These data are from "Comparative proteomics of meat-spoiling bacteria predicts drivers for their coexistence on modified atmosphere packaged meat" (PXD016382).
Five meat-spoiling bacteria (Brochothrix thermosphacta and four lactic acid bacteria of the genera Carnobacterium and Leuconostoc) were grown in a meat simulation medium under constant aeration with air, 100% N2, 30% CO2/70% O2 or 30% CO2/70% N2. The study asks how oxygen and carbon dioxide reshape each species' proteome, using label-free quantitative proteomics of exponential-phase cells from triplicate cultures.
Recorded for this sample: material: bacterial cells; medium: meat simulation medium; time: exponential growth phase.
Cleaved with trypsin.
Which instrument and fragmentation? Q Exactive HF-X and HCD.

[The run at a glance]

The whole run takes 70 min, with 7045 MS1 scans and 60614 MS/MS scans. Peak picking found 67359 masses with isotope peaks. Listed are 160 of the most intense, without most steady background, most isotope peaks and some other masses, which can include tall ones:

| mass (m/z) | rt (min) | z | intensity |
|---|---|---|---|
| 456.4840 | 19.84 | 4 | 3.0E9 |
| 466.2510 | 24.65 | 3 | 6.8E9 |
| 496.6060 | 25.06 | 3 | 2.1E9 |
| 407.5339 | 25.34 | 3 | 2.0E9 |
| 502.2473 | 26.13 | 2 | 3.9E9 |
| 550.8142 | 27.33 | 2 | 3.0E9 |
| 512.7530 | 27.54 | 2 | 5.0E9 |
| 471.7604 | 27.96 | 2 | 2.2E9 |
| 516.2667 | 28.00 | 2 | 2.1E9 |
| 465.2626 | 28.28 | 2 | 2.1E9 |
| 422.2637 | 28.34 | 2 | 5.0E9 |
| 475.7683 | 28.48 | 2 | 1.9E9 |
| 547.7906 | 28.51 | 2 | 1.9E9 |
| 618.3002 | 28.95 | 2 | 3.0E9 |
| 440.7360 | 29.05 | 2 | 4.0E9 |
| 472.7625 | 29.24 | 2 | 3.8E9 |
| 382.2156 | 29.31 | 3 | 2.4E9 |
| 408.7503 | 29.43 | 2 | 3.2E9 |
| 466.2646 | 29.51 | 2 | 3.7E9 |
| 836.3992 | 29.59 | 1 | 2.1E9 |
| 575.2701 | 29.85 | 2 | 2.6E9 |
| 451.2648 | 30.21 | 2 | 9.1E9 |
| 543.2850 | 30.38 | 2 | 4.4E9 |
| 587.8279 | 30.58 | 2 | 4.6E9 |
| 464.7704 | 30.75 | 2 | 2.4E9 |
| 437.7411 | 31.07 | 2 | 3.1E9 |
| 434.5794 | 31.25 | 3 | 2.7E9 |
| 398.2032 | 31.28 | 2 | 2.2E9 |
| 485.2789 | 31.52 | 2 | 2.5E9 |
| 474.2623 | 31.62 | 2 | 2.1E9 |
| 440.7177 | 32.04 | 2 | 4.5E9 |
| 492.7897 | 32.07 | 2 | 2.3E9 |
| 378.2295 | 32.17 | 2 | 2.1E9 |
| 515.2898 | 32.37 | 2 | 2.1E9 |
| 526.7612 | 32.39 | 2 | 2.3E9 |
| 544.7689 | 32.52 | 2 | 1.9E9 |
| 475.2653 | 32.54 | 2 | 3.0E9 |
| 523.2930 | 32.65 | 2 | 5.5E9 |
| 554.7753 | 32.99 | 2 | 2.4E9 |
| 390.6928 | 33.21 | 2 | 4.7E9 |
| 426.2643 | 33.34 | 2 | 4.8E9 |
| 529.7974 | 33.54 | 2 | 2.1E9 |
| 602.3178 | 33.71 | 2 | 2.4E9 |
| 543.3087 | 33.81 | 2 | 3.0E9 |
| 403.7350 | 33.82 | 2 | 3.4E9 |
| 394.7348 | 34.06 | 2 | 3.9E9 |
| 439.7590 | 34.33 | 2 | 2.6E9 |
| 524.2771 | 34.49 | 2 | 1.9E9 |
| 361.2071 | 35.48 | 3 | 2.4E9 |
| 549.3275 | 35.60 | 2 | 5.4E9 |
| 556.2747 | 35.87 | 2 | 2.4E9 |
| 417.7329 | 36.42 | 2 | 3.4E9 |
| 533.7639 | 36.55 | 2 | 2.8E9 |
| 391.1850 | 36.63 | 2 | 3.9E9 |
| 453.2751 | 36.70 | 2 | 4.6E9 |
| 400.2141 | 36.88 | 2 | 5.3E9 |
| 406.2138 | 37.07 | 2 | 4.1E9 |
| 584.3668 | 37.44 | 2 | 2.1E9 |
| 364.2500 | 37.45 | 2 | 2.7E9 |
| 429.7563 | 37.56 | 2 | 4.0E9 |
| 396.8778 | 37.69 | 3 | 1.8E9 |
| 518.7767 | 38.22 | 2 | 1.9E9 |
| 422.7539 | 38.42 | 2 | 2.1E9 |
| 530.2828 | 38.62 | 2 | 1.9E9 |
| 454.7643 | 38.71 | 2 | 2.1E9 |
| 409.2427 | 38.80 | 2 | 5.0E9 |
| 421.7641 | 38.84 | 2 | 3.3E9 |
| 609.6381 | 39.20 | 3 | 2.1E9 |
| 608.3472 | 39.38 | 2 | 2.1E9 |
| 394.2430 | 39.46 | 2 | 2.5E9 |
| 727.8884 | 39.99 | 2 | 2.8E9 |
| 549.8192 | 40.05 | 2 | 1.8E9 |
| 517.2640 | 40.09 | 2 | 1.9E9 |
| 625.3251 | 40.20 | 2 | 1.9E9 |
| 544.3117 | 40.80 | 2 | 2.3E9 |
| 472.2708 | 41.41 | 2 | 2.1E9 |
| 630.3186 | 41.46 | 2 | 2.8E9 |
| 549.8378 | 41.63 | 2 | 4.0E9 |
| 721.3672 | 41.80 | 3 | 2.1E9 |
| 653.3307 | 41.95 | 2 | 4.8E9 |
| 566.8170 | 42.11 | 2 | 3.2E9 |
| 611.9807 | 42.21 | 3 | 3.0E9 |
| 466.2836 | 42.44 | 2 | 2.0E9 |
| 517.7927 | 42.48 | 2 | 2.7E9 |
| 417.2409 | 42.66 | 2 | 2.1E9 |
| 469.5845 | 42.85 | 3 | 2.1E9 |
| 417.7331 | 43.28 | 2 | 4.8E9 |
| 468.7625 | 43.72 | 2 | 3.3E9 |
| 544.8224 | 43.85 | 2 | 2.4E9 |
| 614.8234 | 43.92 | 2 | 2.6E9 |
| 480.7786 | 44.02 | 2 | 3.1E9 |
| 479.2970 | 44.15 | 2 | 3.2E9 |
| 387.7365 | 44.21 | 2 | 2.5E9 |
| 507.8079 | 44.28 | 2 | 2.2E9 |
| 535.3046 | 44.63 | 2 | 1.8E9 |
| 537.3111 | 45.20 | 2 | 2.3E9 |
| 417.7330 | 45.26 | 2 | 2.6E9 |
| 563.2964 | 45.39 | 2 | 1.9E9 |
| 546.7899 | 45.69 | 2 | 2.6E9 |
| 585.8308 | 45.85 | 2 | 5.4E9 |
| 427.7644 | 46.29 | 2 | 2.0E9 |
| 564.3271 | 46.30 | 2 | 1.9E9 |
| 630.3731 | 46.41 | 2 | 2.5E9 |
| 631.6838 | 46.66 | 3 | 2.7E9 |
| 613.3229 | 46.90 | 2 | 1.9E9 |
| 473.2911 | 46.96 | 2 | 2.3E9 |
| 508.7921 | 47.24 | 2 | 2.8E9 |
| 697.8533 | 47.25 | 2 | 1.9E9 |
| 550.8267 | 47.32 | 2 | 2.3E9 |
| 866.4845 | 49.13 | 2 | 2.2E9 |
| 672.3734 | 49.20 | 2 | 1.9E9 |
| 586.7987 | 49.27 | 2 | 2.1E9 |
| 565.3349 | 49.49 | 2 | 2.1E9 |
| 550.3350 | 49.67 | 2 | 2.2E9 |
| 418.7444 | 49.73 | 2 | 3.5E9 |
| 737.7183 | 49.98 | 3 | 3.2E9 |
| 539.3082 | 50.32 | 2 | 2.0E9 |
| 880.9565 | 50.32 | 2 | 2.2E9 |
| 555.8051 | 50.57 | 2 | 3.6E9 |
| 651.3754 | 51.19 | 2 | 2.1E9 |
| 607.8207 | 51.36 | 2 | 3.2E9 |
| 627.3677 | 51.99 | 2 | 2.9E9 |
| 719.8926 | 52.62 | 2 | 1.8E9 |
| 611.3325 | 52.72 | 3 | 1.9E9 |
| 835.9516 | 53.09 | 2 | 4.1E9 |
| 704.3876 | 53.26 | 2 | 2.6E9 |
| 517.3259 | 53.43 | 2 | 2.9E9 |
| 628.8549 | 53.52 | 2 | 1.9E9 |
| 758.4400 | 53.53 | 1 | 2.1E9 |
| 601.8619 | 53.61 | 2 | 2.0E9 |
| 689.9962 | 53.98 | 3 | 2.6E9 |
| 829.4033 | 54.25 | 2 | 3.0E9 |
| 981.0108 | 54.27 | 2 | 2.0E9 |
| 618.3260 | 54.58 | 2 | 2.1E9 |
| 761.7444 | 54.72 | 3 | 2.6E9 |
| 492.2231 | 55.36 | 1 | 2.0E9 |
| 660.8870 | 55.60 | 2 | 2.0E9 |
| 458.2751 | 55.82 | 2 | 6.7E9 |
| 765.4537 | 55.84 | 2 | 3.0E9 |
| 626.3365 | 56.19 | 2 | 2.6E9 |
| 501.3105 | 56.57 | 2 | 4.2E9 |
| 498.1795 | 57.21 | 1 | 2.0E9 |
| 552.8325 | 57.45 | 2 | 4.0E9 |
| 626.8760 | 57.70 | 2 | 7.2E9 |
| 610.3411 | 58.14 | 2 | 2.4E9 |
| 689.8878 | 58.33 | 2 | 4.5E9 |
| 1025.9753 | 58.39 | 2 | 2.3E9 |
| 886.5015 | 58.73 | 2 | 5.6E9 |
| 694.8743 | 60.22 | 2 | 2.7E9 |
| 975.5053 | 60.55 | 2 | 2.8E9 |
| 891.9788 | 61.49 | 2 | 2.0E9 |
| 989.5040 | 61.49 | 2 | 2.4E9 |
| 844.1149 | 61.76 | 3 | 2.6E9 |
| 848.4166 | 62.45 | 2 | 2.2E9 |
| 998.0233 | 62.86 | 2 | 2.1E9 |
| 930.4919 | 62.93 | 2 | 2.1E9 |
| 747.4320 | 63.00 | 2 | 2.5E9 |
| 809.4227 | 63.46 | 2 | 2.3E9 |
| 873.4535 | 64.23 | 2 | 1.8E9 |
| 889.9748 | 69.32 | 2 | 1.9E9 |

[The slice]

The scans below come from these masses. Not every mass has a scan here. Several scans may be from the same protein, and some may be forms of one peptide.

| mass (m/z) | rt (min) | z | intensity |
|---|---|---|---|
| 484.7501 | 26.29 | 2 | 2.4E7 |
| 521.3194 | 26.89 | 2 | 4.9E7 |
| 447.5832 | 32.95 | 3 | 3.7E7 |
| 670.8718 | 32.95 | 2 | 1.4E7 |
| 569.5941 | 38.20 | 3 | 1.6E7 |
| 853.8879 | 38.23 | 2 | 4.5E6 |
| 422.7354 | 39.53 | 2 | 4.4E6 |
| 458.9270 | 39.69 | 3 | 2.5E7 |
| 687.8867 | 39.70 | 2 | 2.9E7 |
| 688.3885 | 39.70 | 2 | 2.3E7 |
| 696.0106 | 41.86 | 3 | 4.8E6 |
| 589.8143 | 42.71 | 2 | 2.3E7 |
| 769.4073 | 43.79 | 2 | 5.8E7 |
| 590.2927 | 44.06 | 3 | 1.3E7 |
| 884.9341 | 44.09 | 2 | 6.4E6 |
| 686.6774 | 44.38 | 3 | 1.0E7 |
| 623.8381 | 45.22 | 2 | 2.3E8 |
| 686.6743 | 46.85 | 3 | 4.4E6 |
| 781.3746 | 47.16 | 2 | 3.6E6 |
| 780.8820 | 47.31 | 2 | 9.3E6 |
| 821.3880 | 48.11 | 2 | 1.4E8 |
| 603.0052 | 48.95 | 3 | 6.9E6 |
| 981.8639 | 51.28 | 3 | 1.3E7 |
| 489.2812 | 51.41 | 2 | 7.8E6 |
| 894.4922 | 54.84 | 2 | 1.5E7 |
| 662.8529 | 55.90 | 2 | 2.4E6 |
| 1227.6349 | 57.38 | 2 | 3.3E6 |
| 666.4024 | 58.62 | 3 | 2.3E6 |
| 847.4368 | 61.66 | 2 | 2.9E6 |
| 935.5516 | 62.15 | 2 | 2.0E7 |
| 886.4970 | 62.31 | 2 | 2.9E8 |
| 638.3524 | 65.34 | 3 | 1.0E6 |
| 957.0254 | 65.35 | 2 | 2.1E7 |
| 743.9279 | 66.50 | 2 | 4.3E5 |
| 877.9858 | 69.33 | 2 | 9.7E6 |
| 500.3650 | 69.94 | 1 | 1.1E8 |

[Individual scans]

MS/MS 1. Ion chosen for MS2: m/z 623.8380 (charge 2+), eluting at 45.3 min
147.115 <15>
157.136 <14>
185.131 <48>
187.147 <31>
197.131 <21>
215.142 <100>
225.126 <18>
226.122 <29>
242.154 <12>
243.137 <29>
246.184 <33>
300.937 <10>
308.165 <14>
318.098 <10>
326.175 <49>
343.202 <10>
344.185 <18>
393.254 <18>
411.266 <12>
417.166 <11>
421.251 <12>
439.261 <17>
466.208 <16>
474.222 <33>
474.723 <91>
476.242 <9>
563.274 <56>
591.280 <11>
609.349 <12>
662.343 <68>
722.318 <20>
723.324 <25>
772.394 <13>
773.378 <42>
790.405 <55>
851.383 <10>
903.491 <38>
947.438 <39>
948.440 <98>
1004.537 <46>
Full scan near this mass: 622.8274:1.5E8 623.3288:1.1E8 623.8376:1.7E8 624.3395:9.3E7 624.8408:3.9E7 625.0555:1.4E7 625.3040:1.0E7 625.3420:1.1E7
Peak annotations:
147.115 → y1
246.184 → y2
476.242 → y4
563.274 → y5
662.343 → y6
790.405 → y7
903.491 → y8
1004.537 → y9
243.137 → b2
344.185 → b3
343.202 → y3-18
772.394 → y7-18
773.378 → y7-17
225.126 → b2-18
326.175 → b3-18
439.261 → b4-18
215.142 → a2
242.154 → int LQ
318.098 → int SDD
417.166 → int VSDD
Match: ELTLQVSDDVK (confidence 0.99)

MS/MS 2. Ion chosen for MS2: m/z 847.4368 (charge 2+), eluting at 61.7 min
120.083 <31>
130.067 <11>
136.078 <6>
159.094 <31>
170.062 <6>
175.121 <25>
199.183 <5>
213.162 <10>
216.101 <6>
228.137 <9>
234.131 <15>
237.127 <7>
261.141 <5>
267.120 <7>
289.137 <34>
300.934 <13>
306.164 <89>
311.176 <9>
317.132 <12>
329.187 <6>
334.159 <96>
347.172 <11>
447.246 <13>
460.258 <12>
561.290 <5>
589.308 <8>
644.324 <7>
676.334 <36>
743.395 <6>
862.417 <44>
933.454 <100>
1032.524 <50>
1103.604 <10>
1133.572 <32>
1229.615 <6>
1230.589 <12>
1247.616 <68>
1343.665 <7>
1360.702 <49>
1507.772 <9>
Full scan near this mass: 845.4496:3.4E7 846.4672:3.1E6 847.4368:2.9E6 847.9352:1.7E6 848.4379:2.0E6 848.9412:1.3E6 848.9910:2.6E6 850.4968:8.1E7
Peak annotations:
175.121 → y1
347.172 → y3
460.258 → y4
676.334 → y6
862.417 → y7
933.454 → y8
1032.524 → y9
1133.572 → y10
1247.616 → y11
1360.702 → y12
1507.772 → y13
334.159 → b2
447.246 → b3
561.290 → b4
1229.615 → y11-18
1230.589 → y11-17
1343.665 → y12-17
644.324 → b5-18
743.395 → b6-18
306.164 → a2
216.101 → int NT
228.137 → int IN
311.176 → int INT-18
329.187 → int INT
120.083 → imm(F)
159.094 → imm(W)
Match: WFINTVAWSELGDR (confidence 0.90)

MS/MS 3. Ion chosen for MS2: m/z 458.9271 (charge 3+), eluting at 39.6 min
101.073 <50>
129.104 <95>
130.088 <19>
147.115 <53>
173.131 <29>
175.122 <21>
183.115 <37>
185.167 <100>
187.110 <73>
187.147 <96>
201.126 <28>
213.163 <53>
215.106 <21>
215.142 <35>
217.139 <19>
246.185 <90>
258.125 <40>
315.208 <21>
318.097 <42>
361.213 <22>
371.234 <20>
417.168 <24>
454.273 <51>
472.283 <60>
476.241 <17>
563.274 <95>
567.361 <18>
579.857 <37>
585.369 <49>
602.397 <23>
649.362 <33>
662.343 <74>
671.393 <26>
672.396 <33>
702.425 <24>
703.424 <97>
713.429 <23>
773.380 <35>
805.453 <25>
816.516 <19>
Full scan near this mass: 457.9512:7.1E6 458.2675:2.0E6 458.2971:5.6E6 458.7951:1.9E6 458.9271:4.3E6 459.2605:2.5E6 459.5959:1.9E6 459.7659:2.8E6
Compared with scan 1, the neutral mass is about 128.10 Da heavier. Recurring here: that scan's y1, y2, y4, y5 and y6. Shifted by that mass: scan 1's b2 to 371.234 (b3 here), b3 to 472.283 (b4 here).
Peak annotations:
147.115 → y1
246.185 → y2
361.213 → y3
476.241 → y4
563.274 → y5
662.343 → y6
371.234 → b3
472.283 → b4
585.369 → b5
713.429 → b6
129.104 → y1-18
130.088 → y1-17
773.380 → y7-17
454.273 → b4-18
567.361 → b5-18
318.097 → int SDD
417.168 → int VSDD
101.073 → imm(Q)
Match: KELTLQVSDDVK (confidence 0.99)

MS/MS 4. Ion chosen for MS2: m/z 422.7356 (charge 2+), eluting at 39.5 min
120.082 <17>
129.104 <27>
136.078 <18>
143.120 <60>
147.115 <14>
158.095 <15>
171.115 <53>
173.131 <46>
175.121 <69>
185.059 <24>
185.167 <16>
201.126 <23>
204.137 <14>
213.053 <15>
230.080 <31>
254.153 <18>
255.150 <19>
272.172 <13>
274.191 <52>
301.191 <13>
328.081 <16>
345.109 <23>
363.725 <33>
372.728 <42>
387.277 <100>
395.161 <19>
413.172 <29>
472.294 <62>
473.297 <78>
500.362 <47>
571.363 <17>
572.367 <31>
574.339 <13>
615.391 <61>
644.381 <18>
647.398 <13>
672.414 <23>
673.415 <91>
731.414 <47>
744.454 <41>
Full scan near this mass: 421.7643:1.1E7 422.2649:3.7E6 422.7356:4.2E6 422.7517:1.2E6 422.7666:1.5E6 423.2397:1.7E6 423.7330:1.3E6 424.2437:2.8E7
Peak annotations:
175.121 → y1
274.191 → y2
387.277 → y3
500.362 → y4
615.391 → y5
230.080 → b2
345.109 → b3
158.095 → y1-17
213.053 → b2-17
328.081 → b3-17
Match: DNDLLVR (confidence 0.85) / other (confidence 0.15)

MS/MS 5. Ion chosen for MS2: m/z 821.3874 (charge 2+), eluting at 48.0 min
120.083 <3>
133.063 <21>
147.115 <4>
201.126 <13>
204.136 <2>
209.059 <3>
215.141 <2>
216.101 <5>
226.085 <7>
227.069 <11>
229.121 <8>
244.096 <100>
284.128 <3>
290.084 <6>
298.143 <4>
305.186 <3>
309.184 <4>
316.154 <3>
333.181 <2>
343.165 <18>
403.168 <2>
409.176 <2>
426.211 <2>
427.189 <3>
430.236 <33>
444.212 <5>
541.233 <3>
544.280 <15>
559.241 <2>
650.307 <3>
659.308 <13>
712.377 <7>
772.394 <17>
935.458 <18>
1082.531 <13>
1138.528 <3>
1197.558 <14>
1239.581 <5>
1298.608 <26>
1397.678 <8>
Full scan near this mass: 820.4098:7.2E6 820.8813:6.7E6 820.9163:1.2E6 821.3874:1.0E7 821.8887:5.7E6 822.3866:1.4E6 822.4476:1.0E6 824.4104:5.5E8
Peak annotations:
147.115 → y1
333.181 → y3
430.236 → y4
544.280 → y5
659.308 → y6
772.394 → y7
935.458 → y8
1082.531 → y9
1197.558 → y10
1298.608 → y11
1397.678 → y12
244.096 → b2
343.165 → b3
444.212 → b4
559.241 → b5
316.154 → y3-17
226.085 → b2-18
227.069 → b2-17
427.189 → b4-17
541.233 → b5-18
216.101 → a2
201.126 → int VT
229.121 → int LD
284.128 → int PGE
120.083 → imm(F)
Match: DQVTDFYLDNPGEK selected as M+1 (confidence 0.99)

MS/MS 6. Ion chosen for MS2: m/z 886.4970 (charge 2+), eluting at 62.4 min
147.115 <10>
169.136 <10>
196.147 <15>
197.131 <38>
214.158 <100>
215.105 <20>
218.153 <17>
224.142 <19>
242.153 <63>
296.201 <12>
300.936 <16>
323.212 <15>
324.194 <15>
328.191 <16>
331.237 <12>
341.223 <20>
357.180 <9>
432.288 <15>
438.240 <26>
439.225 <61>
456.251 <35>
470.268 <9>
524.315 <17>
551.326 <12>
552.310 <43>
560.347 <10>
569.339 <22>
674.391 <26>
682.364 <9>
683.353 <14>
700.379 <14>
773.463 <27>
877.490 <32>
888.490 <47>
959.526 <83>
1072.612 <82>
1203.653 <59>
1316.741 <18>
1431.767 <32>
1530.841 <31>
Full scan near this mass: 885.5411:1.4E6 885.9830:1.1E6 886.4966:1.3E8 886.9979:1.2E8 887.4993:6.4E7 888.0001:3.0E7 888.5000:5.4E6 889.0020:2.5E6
Peak annotations:
147.115 → y1
218.153 → y2
331.237 → y3
432.288 → y4
560.347 → y5
674.391 → y6
773.463 → y7
888.490 → y8
959.526 → y9
1072.612 → y10
1203.653 → y11
1316.741 → y12
1431.767 → y13
1530.841 → y14
242.153 → b2
341.223 → b3
456.251 → b4
569.339 → b5
700.379 → b6
224.142 → b2-18
323.212 → b3-18
324.194 → b3-17
438.240 → b4-18
439.225 → b4-17
551.326 → b5-18
552.310 → b5-17
682.364 → b6-18
683.353 → b6-17
214.158 → a2
877.490 → precursor-18^2+
215.105 → int VD
328.191 → int IVD
Match: QIVDLMLADVNQTLAK (confidence 0.99)

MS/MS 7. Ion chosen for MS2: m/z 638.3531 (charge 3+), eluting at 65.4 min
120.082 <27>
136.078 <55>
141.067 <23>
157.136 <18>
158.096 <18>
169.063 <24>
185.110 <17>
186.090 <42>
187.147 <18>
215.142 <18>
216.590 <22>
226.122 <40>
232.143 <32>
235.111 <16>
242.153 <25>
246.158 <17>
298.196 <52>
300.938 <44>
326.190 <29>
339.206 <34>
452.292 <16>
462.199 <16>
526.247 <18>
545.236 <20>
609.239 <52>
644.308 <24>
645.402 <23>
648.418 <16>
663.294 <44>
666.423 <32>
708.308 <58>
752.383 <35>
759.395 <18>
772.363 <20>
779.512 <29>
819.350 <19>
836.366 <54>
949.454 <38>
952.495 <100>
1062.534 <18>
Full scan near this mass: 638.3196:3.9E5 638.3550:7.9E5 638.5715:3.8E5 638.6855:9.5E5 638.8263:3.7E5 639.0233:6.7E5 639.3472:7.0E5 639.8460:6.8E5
Peak annotations:
232.143 → y2
462.199 → y4
609.239 → y5
708.308 → y6
836.366 → y7
949.454 → y8
1062.534 → y9
186.090 → b2
545.236 → y5-64
644.308 → y6-64
772.363 → y7-64
169.063 → b2-17
158.096 → a2
339.206 → int PQI
452.292 → int PQIL
666.423 → int PQILTL
Match: ANPQILTLLLQVM(+15.99)DDGR (confidence 0.99)

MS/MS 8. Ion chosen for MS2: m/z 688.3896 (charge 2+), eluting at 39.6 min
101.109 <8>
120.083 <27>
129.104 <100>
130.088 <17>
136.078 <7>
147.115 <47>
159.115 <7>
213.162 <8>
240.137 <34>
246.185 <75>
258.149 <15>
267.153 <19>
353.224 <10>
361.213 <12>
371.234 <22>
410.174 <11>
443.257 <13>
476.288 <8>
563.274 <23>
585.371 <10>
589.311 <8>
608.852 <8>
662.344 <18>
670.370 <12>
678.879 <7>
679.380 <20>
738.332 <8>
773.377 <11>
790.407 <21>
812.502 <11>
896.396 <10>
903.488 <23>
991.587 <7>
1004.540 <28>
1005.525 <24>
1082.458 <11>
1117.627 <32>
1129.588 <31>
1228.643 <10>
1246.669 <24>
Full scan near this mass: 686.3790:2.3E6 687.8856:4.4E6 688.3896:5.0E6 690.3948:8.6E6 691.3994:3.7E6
Peak annotations:
147.115 → y1
246.185 → y2
361.213 → y3
563.274 → y5
662.344 → y6
790.407 → y7
903.488 → y8
1004.540 → y9
1117.627 → y10
1246.669 → y11
258.149 → b2
371.234 → b3
585.371 → b5
812.502 → b7
1129.588 → b10
129.104 → y1-18
130.088 → y1-17
773.377 → y7-17
240.137 → b2-18
353.224 → b3-18
101.109 → a1
678.879 → precursor-18^2+
679.380 → precursor-17^2+
Match: KELTLQVSDDVK selected as M+1 (confidence 0.99)

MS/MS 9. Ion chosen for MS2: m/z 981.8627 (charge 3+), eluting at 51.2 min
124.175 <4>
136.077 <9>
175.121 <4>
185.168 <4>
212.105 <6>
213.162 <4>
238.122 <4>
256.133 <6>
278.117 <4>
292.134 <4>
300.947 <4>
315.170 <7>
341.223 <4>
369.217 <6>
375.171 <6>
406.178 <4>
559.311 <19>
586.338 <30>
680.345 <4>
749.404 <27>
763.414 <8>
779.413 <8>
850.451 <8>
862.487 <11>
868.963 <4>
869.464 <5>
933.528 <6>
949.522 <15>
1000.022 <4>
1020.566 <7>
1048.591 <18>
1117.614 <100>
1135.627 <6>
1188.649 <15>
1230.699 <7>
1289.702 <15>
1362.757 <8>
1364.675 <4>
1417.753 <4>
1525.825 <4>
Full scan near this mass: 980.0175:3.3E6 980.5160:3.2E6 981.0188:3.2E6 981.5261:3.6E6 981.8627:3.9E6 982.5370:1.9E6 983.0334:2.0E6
Peak annotations:
175.121 → y1
586.338 → y5
749.404 → y6
862.487 → y7
933.528 → y8
1020.566 → y9
1117.614 → y10
559.311 → y10^2+
1188.649 → y11
1289.702 → y12
1417.753 → y13
213.162 → b2
680.345 → b6
779.413 → b7
850.451 → b8
949.522 → b9
1048.591 → b10
1135.627 → b11
1362.757 → b13
1525.825 → b14
763.414 → b14^2+
1230.699 → b12-18
868.963 → b16-18^2+
185.168 → a2
238.122 → int APS-18
256.133 → int APS
278.117 → int NY
292.134 → int YQ
315.170 → int SIN
369.217 → int PSAI
406.178 → int NYQ
136.077 → imm(Y)
869.464 → b16-18^2+ 13C
Match: LVNDTHVAVVSINYQTAPSAIYPSQVR selected as M+1 (confidence 0.98)

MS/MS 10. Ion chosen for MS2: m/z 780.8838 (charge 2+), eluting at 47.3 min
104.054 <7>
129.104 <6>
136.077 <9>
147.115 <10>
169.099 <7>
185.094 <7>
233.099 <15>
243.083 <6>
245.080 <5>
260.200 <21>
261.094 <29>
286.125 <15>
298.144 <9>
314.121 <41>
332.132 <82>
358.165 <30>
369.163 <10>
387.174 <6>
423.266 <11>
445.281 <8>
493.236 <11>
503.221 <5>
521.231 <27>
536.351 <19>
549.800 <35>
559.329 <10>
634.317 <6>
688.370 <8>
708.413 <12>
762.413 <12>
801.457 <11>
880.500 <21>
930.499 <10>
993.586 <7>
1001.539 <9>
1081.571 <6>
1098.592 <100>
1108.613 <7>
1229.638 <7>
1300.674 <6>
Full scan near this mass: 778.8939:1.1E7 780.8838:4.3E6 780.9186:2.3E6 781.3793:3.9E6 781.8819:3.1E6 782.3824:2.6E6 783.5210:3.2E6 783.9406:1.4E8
Peak annotations:
147.115 → y1
260.200 → y2
445.281 → y4
559.329 → y5
688.370 → y6
801.457 → y7
930.499 → y8
1001.539 → y9
1098.592 → y10
549.800 → y10^2+
1229.638 → y11
1300.674 → y12
261.094 → b2
332.132 → b3
129.104 → y1-18
1081.571 → y10-17
243.083 → b2-18
314.121 → b3-18
233.099 → a2
169.099 → int PA
298.144 → int PAE
104.054 → imm(M)
Match: EMAMPAELENGQIK (confidence 0.99)

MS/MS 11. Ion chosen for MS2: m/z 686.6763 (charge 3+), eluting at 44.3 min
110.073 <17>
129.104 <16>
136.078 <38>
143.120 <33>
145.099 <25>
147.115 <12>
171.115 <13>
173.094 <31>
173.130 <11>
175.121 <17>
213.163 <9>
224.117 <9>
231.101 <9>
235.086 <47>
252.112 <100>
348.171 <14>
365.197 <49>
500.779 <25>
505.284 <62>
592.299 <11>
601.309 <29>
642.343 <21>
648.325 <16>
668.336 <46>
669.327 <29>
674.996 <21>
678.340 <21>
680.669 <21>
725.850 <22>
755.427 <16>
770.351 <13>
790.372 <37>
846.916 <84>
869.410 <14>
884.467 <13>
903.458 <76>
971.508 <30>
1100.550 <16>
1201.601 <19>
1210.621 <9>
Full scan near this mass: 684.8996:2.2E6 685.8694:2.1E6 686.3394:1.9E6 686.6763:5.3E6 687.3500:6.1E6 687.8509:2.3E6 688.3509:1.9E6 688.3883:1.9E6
Peak annotations:
175.121 → y1
500.779 → y9^2+
668.336 → y12^2+
725.850 → y13^2+
790.372 → y14^2+
846.916 → y15^2+
903.458 → y16^2+
648.325 → y17^3+
252.112 → b2
365.197 → b3
235.086 → b2-17
348.171 → b3-17
224.117 → a2
680.669 → precursor-17^3+
110.073 → imm(H)
136.078 → imm(Y)
Match: NHLIEDGYDEAMGARPLR selected as M+1 (confidence 0.90)

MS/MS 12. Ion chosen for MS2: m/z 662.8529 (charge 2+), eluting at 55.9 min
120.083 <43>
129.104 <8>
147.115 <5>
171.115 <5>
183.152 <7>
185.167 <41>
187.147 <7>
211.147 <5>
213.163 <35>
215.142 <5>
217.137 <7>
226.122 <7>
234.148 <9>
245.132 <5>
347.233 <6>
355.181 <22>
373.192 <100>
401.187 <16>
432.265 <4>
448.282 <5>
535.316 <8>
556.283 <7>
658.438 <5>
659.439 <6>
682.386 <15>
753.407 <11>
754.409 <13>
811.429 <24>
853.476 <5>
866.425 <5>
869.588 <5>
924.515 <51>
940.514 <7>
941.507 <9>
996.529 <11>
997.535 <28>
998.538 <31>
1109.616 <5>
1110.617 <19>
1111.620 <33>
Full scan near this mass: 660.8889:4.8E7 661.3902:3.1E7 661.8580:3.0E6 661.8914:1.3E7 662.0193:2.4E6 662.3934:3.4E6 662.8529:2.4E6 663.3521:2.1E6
Peak annotations:
147.115 → y1
234.148 → y2
347.233 → y3
448.282 → y4
535.316 → y5
682.386 → y6
811.429 → y7
924.515 → y8
401.187 → b4
129.104 → y1-18
373.192 → a4
120.083 → imm(F)
Match: FN(-17.03)GVIEFSTLSK (confidence 0.70) / other (confidence 0.30)

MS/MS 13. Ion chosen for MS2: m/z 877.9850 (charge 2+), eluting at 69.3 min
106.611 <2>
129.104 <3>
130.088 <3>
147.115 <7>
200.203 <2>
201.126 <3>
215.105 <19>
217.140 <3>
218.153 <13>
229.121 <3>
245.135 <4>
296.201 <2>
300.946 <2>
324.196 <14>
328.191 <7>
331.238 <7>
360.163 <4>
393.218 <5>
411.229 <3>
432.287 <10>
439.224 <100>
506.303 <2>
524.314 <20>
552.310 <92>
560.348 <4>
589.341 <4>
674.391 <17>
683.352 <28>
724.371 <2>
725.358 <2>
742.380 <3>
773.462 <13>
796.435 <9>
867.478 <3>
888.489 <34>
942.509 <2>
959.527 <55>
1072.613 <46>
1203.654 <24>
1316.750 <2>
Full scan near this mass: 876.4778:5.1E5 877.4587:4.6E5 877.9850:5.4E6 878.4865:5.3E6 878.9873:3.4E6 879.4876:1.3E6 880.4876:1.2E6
Relative to scan 6, the neutral mass is about 17.02 Da lighter. Recurring here: scan 6's y5, y6, y7, y8, y9, y10, y11 and y12. Moved by the same mass: that scan's b3 to 324.196, b4 to 439.224, b5 to 552.310, b6 to 683.352.
Peak annotations:
147.115 → y1
218.153 → y2
331.238 → y3
432.287 → y4
560.348 → y5
674.391 → y6
773.462 → y7
888.489 → y8
959.527 → y9
1072.613 → y10
1203.654 → y11
1316.750 → y12
324.196 → b3
439.224 → b4
552.310 → b5
683.352 → b6
796.435 → b7
867.478 → b8
129.104 → y1-18
130.088 → y1-17
201.126 → y2-17
942.509 → y9-17
296.201 → a3
411.229 → a4
524.314 → a5
215.105 → int VD
217.140 → int LM-28
229.121 → int DL
245.135 → int LM
328.191 → int IVD
360.163 → int DLM
Match: (-17.03)-QIVDLMLADVNQTLAK (confidence 0.99)

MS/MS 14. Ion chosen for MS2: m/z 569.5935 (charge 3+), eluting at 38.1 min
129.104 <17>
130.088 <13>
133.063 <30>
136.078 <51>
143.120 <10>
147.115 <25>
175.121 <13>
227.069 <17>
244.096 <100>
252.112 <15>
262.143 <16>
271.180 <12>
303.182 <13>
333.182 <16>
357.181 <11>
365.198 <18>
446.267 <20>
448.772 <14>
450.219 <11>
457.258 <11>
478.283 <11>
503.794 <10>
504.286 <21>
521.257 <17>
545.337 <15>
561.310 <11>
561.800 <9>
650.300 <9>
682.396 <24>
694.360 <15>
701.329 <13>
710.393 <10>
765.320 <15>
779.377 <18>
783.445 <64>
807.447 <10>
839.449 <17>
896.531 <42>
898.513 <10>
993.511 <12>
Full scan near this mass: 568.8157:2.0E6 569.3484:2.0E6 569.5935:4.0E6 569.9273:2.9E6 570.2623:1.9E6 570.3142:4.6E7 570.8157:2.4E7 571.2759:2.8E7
Peak annotations:
175.121 → y1
303.182 → y3
450.219 → y4
521.257 → y5
650.300 → y6
252.112 → b2
365.198 → b3
478.283 → b4
779.377 → b7
457.258 → y5-64
701.329 → y7-64
136.078 → imm(Y)
Match: NHLIEDGYDEAM(+15.99)GAR (confidence 0.99)

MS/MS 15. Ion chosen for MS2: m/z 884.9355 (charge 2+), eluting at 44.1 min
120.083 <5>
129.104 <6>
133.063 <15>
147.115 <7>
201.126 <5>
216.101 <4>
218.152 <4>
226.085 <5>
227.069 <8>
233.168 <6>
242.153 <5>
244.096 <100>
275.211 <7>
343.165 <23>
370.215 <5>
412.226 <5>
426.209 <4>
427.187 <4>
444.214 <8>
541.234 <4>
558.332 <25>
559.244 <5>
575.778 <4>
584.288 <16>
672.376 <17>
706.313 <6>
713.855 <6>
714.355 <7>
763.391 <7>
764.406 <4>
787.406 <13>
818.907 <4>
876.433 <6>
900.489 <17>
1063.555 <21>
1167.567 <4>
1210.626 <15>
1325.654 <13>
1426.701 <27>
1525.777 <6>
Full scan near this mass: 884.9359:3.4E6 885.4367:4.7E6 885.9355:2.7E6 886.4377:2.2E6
Peak annotations:
147.115 → y1
275.211 → y2
558.332 → y5
672.376 → y6
787.406 → y7
900.489 → y8
1063.555 → y9
1210.626 → y10
1325.654 → y11
1426.701 → y12
713.855 → y12^2+
1525.777 → y13
763.391 → y13^2+
244.096 → b2
343.165 → b3
444.214 → b4
559.244 → b5
706.313 → b6
129.104 → y1-18
818.907 → y14-17^2+
226.085 → b2-18
227.069 → b2-17
427.187 → b4-17
541.234 → b5-18
216.101 → a2
201.126 → int VT
412.226 → int PGEK
120.083 → imm(F)
714.355 → y12^2+ 13C
Match: DQVTDFYLDNPGEKK (confidence 0.99)

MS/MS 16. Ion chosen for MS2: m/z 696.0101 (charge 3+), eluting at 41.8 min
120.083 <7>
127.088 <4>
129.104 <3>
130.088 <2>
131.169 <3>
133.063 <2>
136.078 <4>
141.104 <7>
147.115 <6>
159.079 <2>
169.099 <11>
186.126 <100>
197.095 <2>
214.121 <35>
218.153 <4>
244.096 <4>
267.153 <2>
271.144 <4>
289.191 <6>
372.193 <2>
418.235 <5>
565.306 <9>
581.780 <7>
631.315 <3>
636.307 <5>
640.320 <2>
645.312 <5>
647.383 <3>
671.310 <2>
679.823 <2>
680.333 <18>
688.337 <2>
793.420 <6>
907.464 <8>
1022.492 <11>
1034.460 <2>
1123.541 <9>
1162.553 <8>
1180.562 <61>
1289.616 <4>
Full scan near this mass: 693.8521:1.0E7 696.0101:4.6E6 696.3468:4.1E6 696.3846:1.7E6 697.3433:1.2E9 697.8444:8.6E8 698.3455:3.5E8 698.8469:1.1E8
Peak annotations:
147.115 → y1
647.383 → y6
1034.460 → b8
130.088 → y1-17
120.083 → imm(F)
136.078 → imm(Y)
Match: EVTHEYQFNYQTSLAQK (confidence 0.60) / other (confidence 0.40)

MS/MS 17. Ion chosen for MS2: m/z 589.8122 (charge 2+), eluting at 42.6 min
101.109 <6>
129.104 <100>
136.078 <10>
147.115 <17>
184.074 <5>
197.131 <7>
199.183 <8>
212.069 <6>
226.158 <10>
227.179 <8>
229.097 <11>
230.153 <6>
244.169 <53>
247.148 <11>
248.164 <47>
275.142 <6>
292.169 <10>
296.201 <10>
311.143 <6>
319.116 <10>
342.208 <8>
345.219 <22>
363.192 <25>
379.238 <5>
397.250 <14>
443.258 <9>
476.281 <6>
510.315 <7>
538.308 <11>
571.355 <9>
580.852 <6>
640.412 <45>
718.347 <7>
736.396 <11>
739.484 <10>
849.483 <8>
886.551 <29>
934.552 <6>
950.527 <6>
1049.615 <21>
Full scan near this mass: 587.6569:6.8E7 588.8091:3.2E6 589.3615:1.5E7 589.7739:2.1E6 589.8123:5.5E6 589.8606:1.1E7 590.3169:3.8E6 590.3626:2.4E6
Peak annotations:
147.115 → y1
244.169 → y2
345.219 → y3
736.396 → y6
849.483 → y7
950.527 → y8
229.097 → b2
129.104 → y1-18
226.158 → y2-18
212.069 → b2-17
342.208 → int LDI
443.258 → int TLDI
101.109 → imm(K)
136.078 → imm(Y)
Match: NNTLDIYTPK (confidence 0.99)

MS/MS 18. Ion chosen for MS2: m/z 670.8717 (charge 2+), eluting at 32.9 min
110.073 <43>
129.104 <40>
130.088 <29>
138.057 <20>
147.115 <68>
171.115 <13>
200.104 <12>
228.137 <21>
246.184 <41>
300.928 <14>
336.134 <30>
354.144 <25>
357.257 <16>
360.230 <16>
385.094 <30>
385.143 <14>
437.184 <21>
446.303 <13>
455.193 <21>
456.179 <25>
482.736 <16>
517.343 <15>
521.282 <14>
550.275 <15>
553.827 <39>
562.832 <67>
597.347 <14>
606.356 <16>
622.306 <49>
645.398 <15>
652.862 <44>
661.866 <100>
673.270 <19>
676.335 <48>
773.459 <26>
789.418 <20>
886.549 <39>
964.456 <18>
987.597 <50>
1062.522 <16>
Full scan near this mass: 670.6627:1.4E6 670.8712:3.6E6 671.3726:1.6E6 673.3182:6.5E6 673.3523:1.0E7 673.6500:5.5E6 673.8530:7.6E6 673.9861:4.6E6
Peak annotations:
147.115 → y1
246.184 → y2
446.303 → y4
517.343 → y5
645.398 → y6
773.459 → y7
886.549 → y8
987.597 → y9
562.832 → y10^2+
606.356 → y11^2+
354.144 → b3
455.193 → b4
129.104 → y1-18
130.088 → y1-17
553.827 → y10-18^2+
597.347 → y11-18^2+
336.134 → b3-18
437.184 → b4-18
550.275 → b5-18
964.456 → b9-18
482.736 → b9-18^2+
661.866 → precursor-18^2+
200.104 → int QA
110.073 → imm(H)
Match: ESHTLQQASLVK (confidence 0.99)

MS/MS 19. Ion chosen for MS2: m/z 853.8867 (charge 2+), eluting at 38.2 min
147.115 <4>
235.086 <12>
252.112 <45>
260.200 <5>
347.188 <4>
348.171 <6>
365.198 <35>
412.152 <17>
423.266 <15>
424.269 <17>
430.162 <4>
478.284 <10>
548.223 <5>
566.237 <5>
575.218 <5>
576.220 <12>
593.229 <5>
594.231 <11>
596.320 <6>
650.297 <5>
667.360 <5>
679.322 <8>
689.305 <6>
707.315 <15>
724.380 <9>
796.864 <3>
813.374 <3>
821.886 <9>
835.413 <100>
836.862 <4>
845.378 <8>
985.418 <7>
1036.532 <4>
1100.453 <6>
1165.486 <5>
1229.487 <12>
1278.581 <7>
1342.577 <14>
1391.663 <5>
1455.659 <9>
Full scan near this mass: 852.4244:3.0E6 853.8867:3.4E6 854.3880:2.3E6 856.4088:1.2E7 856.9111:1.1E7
Same neutral mass as scan 14, in a different charge state and at about the same time. Shared peaks include that scan's b2, b3, b4 and y6.
Peak annotations:
650.297 → y6
985.418 → y9
1100.453 → y10
1229.487 → y11
1342.577 → y12
1455.659 → y13
796.864 → y14^2+
252.112 → b2
365.198 → b3
478.284 → b4
1165.486 → y11-64
1278.581 → y12-64
1391.663 → y13-64
235.086 → b2-17
347.188 → b3-18
348.171 → b3-17
821.886 → precursor-64^2+
845.378 → precursor-17^2+
Match: NHLIEDGYDEAM(+15.99)GAR (confidence 0.99)

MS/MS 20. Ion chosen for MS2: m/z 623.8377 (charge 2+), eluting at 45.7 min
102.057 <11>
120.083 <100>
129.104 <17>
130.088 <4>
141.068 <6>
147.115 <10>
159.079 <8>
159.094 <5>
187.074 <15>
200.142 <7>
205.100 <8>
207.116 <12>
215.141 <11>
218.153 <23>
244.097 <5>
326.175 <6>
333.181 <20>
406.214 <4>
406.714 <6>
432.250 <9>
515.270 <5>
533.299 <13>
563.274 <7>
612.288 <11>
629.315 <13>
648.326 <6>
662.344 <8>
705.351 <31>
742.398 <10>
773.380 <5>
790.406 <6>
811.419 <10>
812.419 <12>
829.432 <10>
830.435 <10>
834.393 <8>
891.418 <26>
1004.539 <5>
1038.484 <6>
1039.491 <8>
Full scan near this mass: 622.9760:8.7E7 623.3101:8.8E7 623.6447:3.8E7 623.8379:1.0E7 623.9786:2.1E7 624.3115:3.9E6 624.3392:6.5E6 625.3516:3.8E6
Same precursor as scan 1 and at about the same time. Shared peaks include scan 1's y1, y5, y6, y7 and y9.
Peak annotations:
147.115 → y1
563.274 → y5
662.344 → y6
790.406 → y7
1004.539 → y9
129.104 → y1-18
130.088 → y1-17
773.380 → y7-17
326.175 → b3-18
102.057 → a1
215.141 → a2
Match: ELTLQVSDDVK (confidence 0.90)
Likely interfering peptide: KAWENLSFGEGDTVDAK (3+, m/z 622.98): b2 200.142, y2 218.153, y3 333.181, y4 432.250, b4 515.270, y5 533.299, b5 629.315, y6 648.326, y7 705.351, b6 742.398, b7 829.432, y8 834.393, y9 891.418, y10 1038.484

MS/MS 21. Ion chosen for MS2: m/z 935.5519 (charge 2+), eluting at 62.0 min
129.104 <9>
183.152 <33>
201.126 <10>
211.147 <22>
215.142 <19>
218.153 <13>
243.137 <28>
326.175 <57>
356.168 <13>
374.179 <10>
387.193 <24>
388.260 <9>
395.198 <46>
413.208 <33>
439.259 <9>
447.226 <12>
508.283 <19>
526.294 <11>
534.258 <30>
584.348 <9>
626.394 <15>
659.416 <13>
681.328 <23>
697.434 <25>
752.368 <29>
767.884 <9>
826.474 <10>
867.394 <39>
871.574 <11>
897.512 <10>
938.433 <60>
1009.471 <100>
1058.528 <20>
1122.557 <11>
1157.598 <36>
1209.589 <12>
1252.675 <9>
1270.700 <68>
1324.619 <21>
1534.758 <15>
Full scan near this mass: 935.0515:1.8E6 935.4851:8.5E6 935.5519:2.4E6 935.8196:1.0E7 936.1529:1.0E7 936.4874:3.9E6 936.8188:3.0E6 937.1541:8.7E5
Peak annotations:
388.260 → y3
659.416 → y6
871.574 → y8
201.126 → b2
387.193 → b4
129.104 → y1-18
826.474 → y16-17^2+
Match: LSADLVDGQVVISAIIQK selected as M+1 (confidence 0.75) / other (confidence 0.25)

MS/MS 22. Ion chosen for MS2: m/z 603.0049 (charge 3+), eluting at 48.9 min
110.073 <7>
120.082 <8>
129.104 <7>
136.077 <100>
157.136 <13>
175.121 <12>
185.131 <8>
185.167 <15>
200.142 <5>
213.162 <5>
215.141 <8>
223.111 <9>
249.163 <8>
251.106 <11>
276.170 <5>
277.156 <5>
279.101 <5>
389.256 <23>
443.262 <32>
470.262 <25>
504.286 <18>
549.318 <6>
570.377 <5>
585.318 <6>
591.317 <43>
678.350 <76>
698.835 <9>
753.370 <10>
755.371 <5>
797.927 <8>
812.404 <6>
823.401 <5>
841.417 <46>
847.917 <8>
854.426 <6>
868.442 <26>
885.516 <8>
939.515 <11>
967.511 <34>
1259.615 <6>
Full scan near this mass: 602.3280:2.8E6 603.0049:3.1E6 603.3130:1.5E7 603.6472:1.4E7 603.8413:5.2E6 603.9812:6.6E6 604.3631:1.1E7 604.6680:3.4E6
Peak annotations:
175.121 → y1
570.377 → y5
797.927 → y13^2+
213.162 → b2
185.167 → a2
136.077 → imm(Y)
Match: VIDYIYDNQLGLKPR (confidence 0.60) / other (confidence 0.40)

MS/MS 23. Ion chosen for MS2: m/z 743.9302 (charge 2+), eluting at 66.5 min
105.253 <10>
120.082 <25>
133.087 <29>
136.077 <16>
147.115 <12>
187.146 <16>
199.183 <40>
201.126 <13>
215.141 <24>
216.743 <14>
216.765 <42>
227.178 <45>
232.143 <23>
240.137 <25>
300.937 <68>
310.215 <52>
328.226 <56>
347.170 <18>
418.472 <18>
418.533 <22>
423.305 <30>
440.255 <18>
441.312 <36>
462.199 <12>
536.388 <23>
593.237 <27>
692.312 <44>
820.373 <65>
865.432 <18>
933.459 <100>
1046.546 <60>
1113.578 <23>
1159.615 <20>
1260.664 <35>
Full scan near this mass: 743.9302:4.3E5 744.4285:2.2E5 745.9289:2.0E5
Peak annotations:
232.143 → y2
347.170 → y3
462.199 → y4
593.237 → y5
692.312 → y6
820.373 → y7
933.459 → y8
1046.546 → y9
1159.615 → y10
1260.664 → y11
227.178 → b2
328.226 → b3
441.312 → b4
310.215 → b3-18
423.305 → b4-18
536.388 → b5-18
199.183 → a2
187.146 → int LT-28
215.141 → int LT
Match: ILTLLLQVMDDGR (confidence 0.99)

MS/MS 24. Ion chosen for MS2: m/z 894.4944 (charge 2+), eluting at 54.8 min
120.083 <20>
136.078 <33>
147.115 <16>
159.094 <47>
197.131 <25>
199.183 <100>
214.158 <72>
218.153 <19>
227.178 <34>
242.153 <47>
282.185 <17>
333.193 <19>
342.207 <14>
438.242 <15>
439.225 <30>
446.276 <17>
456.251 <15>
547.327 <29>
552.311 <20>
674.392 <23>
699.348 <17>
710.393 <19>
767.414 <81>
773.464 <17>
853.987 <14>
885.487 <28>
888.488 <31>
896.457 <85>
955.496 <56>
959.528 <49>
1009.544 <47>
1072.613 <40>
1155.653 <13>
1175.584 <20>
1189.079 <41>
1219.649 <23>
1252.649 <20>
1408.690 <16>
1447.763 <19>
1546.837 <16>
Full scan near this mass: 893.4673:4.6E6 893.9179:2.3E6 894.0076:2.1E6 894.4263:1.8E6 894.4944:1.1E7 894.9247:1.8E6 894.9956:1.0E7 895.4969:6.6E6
Against scan 6, this peptide measures about 15.99 Da heavier. The peaks in common include that scan's b4, y1, y2, y6, y7, y8, y9 and y10. Moved by the same mass: scan 6's y11 to 1219.649, y13 to 1447.763, y14 to 1546.837.
Peak annotations:
147.115 → y1
218.153 → y2
674.392 → y6
773.464 → y7
888.488 → y8
959.528 → y9
1072.613 → y10
1219.649 → y11
1447.763 → y13
1546.837 → y14
242.153 → b2
456.251 → b4
1155.653 → y11-64
438.242 → b4-18
439.225 → b4-17
552.311 → b5-17
699.348 → b6-17
214.158 → a2
885.487 → precursor-18^2+
Match: QIVDLM(+15.99)LADVNQTLAK (confidence 0.99)

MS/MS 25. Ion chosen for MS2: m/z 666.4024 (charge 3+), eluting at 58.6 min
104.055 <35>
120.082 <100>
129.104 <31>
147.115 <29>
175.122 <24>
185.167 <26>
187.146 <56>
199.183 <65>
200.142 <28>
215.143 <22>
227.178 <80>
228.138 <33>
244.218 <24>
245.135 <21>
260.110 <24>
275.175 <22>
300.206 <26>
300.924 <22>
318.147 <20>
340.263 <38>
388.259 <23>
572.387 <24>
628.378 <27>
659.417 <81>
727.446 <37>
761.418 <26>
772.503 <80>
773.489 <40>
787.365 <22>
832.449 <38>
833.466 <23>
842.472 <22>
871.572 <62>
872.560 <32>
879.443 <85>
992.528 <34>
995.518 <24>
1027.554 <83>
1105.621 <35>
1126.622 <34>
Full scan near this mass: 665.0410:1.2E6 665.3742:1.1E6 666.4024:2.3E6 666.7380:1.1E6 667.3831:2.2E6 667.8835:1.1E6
Peak annotations:
147.115 → y1
275.175 → y2
388.259 → y3
572.387 → y5
659.417 → y6
772.503 → y7
871.572 → y8
628.378 → b6
727.446 → b7
842.472 → b8
1027.554 → b10
1126.622 → b11
129.104 → y1-18
Match: KLSADLVDGQVVISAIIQK (confidence 0.99)

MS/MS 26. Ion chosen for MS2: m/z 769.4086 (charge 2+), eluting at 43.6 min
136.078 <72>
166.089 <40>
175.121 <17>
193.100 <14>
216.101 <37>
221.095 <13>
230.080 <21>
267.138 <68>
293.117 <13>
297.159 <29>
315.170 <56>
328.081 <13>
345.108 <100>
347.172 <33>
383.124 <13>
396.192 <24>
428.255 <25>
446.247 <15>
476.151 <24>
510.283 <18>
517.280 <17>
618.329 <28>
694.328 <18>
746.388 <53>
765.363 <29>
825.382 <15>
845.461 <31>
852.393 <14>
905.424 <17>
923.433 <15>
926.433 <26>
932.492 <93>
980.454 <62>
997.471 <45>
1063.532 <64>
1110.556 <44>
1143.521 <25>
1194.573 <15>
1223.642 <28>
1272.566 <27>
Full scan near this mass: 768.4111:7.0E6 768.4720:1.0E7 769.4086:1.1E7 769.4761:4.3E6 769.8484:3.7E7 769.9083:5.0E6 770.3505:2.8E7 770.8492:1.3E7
Peak annotations:
825.382 → y8
926.433 → y9
997.471 → y10
1110.556 → y11
1223.642 → y12
216.101 → b2
315.170 → b3
428.255 → b4
297.159 → b3-18
Match: NTVIIATSNAGFSDK (confidence 0.90)
Likely interfering peptide: DNDMMSVQTAVGDR (2+, m/z 769.84): y1 175.121, b2 230.080, b3 345.108, y3 347.172, b4 476.151, y5 517.280, y6 618.329, y7 746.388, y8 845.461, y9 932.492, y10 1063.532, y11 1194.573

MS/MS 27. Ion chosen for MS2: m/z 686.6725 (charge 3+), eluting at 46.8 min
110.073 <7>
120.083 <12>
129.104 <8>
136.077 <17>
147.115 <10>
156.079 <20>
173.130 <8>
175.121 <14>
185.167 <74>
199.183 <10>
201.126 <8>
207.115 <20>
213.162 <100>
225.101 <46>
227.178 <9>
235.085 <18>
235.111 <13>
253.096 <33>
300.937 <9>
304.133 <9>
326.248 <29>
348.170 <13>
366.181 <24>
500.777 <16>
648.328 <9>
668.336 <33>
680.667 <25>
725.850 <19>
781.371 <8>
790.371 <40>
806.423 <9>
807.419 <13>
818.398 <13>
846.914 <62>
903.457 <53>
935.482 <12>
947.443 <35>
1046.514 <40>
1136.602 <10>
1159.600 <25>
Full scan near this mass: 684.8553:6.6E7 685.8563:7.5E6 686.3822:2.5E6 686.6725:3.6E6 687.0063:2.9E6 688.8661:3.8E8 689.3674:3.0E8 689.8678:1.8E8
Peak annotations:
175.121 → y1
500.777 → y9^2+
668.336 → y12^2+
725.850 → y13^2+
790.371 → y14^2+
846.914 → y15^2+
903.457 → y16^2+
648.328 → y17^3+
253.096 → b2
366.181 → b3
781.371 → y14-18^2+
235.085 → b2-18
348.170 → b3-18
225.101 → a2
680.667 → precursor-18^3+
199.183 → int LI-28
227.178 → int LI
110.073 → imm(H)
136.077 → imm(Y)
Match: N(+0.98)HLIEDGYDEAMGARPLR (confidence 0.90)

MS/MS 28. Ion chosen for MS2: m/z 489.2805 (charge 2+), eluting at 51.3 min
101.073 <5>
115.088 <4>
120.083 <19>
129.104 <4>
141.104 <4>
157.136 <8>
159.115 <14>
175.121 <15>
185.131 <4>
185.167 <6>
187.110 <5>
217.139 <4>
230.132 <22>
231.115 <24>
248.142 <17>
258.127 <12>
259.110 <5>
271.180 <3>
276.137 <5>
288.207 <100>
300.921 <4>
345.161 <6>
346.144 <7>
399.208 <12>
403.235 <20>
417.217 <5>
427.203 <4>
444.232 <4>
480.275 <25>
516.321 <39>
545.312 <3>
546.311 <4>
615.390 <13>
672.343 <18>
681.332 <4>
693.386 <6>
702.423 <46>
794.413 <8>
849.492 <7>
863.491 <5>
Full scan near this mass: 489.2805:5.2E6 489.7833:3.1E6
Peak annotations:
175.121 → y1
288.207 → y2
403.235 → y3
516.321 → y4
615.390 → y5
702.423 → y6
849.492 → y7
276.137 → b2
271.180 → y2-17
258.127 → b2-18
259.110 → b2-17
345.161 → b3-18
346.144 → b3-17
444.232 → b4-18
672.343 → b6-18
101.073 → a1
248.142 → a2
480.275 → precursor-18^2+
159.115 → int SV-28
187.110 → int SV
120.083 → imm(F)
Match: QFSVIDLR (confidence 0.99)

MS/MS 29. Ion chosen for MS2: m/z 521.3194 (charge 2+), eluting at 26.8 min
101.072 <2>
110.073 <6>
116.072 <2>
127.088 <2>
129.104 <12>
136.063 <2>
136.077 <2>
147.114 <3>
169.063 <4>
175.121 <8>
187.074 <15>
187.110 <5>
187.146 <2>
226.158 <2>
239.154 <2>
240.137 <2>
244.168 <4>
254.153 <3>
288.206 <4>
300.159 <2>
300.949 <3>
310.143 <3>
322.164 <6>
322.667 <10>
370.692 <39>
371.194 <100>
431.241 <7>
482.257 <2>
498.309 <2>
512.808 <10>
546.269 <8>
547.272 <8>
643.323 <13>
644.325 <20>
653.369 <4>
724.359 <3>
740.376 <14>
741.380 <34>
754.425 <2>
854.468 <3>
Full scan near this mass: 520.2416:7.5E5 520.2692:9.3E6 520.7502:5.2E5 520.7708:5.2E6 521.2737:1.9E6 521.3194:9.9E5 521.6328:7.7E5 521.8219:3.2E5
Peak annotations:
175.121 → y1
288.206 → y2
498.309 → b4
754.425 → b6
239.154 → b2-17
512.808 → precursor-17^2+
101.072 → imm(Q)
Match: RVIEQQIR (confidence 0.90)

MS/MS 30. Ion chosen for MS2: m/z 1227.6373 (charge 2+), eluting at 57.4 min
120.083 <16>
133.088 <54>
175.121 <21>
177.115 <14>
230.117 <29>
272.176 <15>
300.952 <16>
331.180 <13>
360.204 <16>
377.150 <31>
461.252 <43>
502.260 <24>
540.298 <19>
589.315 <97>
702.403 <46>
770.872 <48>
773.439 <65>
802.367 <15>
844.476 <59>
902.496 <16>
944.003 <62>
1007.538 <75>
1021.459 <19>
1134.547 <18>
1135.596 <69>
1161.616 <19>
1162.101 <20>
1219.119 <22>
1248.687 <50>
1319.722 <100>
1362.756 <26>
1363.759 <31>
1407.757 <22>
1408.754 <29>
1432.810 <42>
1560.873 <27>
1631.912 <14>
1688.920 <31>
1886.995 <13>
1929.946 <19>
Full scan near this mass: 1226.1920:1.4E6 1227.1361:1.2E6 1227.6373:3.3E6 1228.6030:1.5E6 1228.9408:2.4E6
Peak annotations:
175.121 → y1
360.204 → y3
461.252 → y4
589.315 → y5
702.403 → y6
773.439 → y7
844.476 → y8
1007.538 → y9
1135.596 → y10
1248.687 → y11
1319.722 → y12
1432.810 → y13
1560.873 → y14
1631.912 → y15
1688.920 → y16
1021.459 → b11
1134.547 → b12
230.117 → int QT
377.150 → int FGGD
120.083 → imm(F)
Match: VMFGGDSAGAQIALQYAAIQTNAR selected as M+1 (confidence 0.99)

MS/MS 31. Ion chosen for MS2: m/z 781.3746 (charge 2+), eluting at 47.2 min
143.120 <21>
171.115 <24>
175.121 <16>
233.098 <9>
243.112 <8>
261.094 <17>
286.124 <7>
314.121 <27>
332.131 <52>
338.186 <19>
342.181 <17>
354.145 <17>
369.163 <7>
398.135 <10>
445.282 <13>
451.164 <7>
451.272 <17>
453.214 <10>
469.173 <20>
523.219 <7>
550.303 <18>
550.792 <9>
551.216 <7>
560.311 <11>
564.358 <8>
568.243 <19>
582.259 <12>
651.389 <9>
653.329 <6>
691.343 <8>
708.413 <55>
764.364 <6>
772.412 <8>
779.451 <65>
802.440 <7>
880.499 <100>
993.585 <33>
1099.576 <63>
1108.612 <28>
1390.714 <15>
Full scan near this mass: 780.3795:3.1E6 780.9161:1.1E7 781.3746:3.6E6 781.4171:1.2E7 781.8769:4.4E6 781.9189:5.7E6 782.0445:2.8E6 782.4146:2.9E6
Peak annotations:
445.282 → y4
560.311 → y5
802.440 → y7
1099.576 → y10
261.094 → b2
332.131 → b3
314.121 → b3-18
233.098 → a2
Match: EMAMPAELES(+27.99)GQIK (confidence 0.40) / other (confidence 0.60)

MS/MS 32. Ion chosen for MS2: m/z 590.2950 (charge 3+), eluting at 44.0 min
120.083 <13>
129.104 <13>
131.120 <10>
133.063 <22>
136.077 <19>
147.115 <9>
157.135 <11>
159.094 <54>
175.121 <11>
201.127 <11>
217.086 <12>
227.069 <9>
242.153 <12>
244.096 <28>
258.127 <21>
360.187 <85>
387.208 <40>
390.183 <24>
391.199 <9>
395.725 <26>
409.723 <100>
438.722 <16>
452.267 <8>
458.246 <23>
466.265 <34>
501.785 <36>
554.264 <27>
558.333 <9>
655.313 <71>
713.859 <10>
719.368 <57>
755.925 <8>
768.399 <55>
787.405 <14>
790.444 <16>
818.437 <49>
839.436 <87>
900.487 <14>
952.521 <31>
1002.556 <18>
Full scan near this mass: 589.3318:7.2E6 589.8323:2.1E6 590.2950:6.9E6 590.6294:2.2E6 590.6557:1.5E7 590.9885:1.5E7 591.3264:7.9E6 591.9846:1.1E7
Same neutral mass as scan 15, at another charge and at about the same time. The peaks in common include that scan's b2, y1, y5, y7, y8 and y12^2+.
Peak annotations:
147.115 → y1
558.333 → y5
787.405 → y7
900.487 → y8
713.859 → y12^2+
244.096 → b2
129.104 → y1-18
227.069 → b2-17
120.083 → imm(F)
136.077 → imm(Y)
Match: DQVTDFYLDNPGEKK (confidence 0.90)
Likely interfering peptide: HRPDVNVLAITYSER (3+, m/z 590.66): y1 175.121, y3 391.199, y4 554.264, y5 655.313, b6 719.368, y6 768.399, b7 818.437, y7 839.436, y8 952.521, b9 1002.556

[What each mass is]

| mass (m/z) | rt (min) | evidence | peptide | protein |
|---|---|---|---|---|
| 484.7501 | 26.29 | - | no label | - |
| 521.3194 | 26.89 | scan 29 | RVIEQQIR | ATP-dependent protease ATP-binding subunit clpL (A0ABM9V7L8) |
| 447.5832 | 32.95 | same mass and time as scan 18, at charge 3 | ESHTLQQASLVK | Alpha/beta hydrolase (A0A9Q3XU73) |
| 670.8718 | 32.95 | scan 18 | ESHTLQQASLVK | Alpha/beta hydrolase (A0A9Q3XU73) |
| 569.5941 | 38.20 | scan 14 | NHLIEDGYDEAM(+15.99)GAR | ATP-dependent protease ATP-binding subunit clpL (A0ABM9V7L8) |
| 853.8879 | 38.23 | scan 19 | NHLIEDGYDEAM(+15.99)GAR | ATP-dependent protease ATP-binding subunit clpL (A0ABM9V7L8) |
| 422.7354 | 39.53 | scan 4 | DNDLLVR | recO |
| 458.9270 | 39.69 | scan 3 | KELTLQVSDDVK | ATP-dependent protease ATP-binding subunit clpL (A0ABM9V7L8) |
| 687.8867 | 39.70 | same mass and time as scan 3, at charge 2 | KELTLQVSDDVK | ATP-dependent protease ATP-binding subunit clpL (A0ABM9V7L8) |
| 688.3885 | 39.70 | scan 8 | KELTLQVSDDVK selected as M+1 | ATP-dependent protease ATP-binding subunit clpL (A0ABM9V7L8) |
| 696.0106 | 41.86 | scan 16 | EVTHEYQFNYQTSLAQK (uncertain) | Alpha/beta hydrolase (A0A9Q3XU73), if the peptide is right |
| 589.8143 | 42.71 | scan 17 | NNTLDIYTPK | Alpha/beta hydrolase (A0A9Q3XU73) |
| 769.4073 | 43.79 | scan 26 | NTVIIATSNAGFSDK | ATP-dependent protease ATP-binding subunit clpL (A0ABM9V7L8) |
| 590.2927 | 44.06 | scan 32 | DQVTDFYLDNPGEKK | ATP-dependent protease ATP-binding subunit clpL (A0ABM9V7L8) |
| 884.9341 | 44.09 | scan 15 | DQVTDFYLDNPGEKK | ATP-dependent protease ATP-binding subunit clpL (A0ABM9V7L8) |
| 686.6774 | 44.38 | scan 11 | NHLIEDGYDEAMGARPLR selected as M+1 | ATP-dependent protease ATP-binding subunit clpL (A0ABM9V7L8) |
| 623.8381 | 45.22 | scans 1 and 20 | ELTLQVSDDVK | ATP-dependent protease ATP-binding subunit clpL (A0ABM9V7L8) |
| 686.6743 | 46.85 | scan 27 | N(+0.98)HLIEDGYDEAMGARPLR | ATP-dependent protease ATP-binding subunit clpL (A0ABM9V7L8) |
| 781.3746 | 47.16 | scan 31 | EMAMPAELES(+27.99)GQIK (only a guess) | a variant or close relative of Alpha/beta hydrolase (A0A9Q3XU73), if the peptide is right |
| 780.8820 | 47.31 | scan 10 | EMAMPAELENGQIK | Alpha/beta hydrolase (A0A9Q3XU73) |
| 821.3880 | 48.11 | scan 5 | DQVTDFYLDNPGEK selected as M+1 | ATP-dependent protease ATP-binding subunit clpL (A0ABM9V7L8) |
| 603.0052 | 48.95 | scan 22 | VIDYIYDNQLGLKPR (uncertain) | recO, if the peptide is right |
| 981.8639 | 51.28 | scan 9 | LVNDTHVAVVSINYQTAPSAIYPSQVR selected as M+1 | Alpha/beta hydrolase (A0A9Q3XU73) |
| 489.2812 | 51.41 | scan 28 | QFSVIDLR | recO |
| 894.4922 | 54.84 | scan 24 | QIVDLM(+15.99)LADVNQTLAK | ATP-dependent protease ATP-binding subunit clpL (A0ABM9V7L8) |
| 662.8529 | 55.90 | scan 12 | FN(-17.03)GVIEFSTLSK (uncertain) | ATP-dependent protease ATP-binding subunit clpL (A0ABM9V7L8), if the peptide is right |
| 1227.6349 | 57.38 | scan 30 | VMFGGDSAGAQIALQYAAIQTNAR selected as M+1 | Alpha/beta hydrolase (A0A9Q3XU73) |
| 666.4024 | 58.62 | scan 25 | KLSADLVDGQVVISAIIQK | ATP-dependent protease ATP-binding subunit clpL (A0ABM9V7L8) |
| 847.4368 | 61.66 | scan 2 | WFINTVAWSELGDR | Alpha/beta hydrolase (A0A9Q3XU73) |
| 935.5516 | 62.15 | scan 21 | LSADLVDGQVVISAIIQK selected as M+1 (uncertain) | ATP-dependent protease ATP-binding subunit clpL (A0ABM9V7L8), if the peptide is right |
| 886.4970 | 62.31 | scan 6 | QIVDLMLADVNQTLAK | ATP-dependent protease ATP-binding subunit clpL (A0ABM9V7L8) |
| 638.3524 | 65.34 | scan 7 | ANPQILTLLLQVM(+15.99)DDGR | ATP-dependent protease ATP-binding subunit clpL (A0ABM9V7L8) |
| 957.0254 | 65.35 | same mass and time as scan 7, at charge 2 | ANPQILTLLLQVM(+15.99)DDGR | ATP-dependent protease ATP-binding subunit clpL (A0ABM9V7L8) |
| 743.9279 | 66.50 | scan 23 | ILTLLLQVMDDGR | ATP-dependent protease ATP-binding subunit clpL (A0ABM9V7L8) |
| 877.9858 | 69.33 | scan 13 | (-17.03)-QIVDLMLADVNQTLAK | ATP-dependent protease ATP-binding subunit clpL (A0ABM9V7L8) |
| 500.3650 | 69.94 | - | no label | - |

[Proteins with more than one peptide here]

- Scans 1, 3, 5, 6, 7, 8, 11, 13, 14, 15, 19, 20, 23, 24, 25, 26, 27, 29 and 32: 12 peptides of ATP-dependent protease ATP-binding subunit clpL (C122C_1556, A0ABM9V7L8). These scans cover residues 541-557, 570-584 and 621-707 of its 707 residues. Scans 12 and 21 may belong here too.
- Scans 2, 9, 10, 17, 18 and 30: 6 peptides of Alpha/beta hydrolase (C122C_1185, A0A9Q3XU73). These scans cover residues 75-84, 116-142, 166-189, 193-206, 232-245 and 249-260 of its 337 residues. Scans 16 and 31 may belong here too.
- Scans 4 and 28: 2 peptides of DNA repair protein RecO (recO, A0AB35G118). These scans cover residues 16-22 and 198-205 of its 263 residues. Scan 22 may belong here too.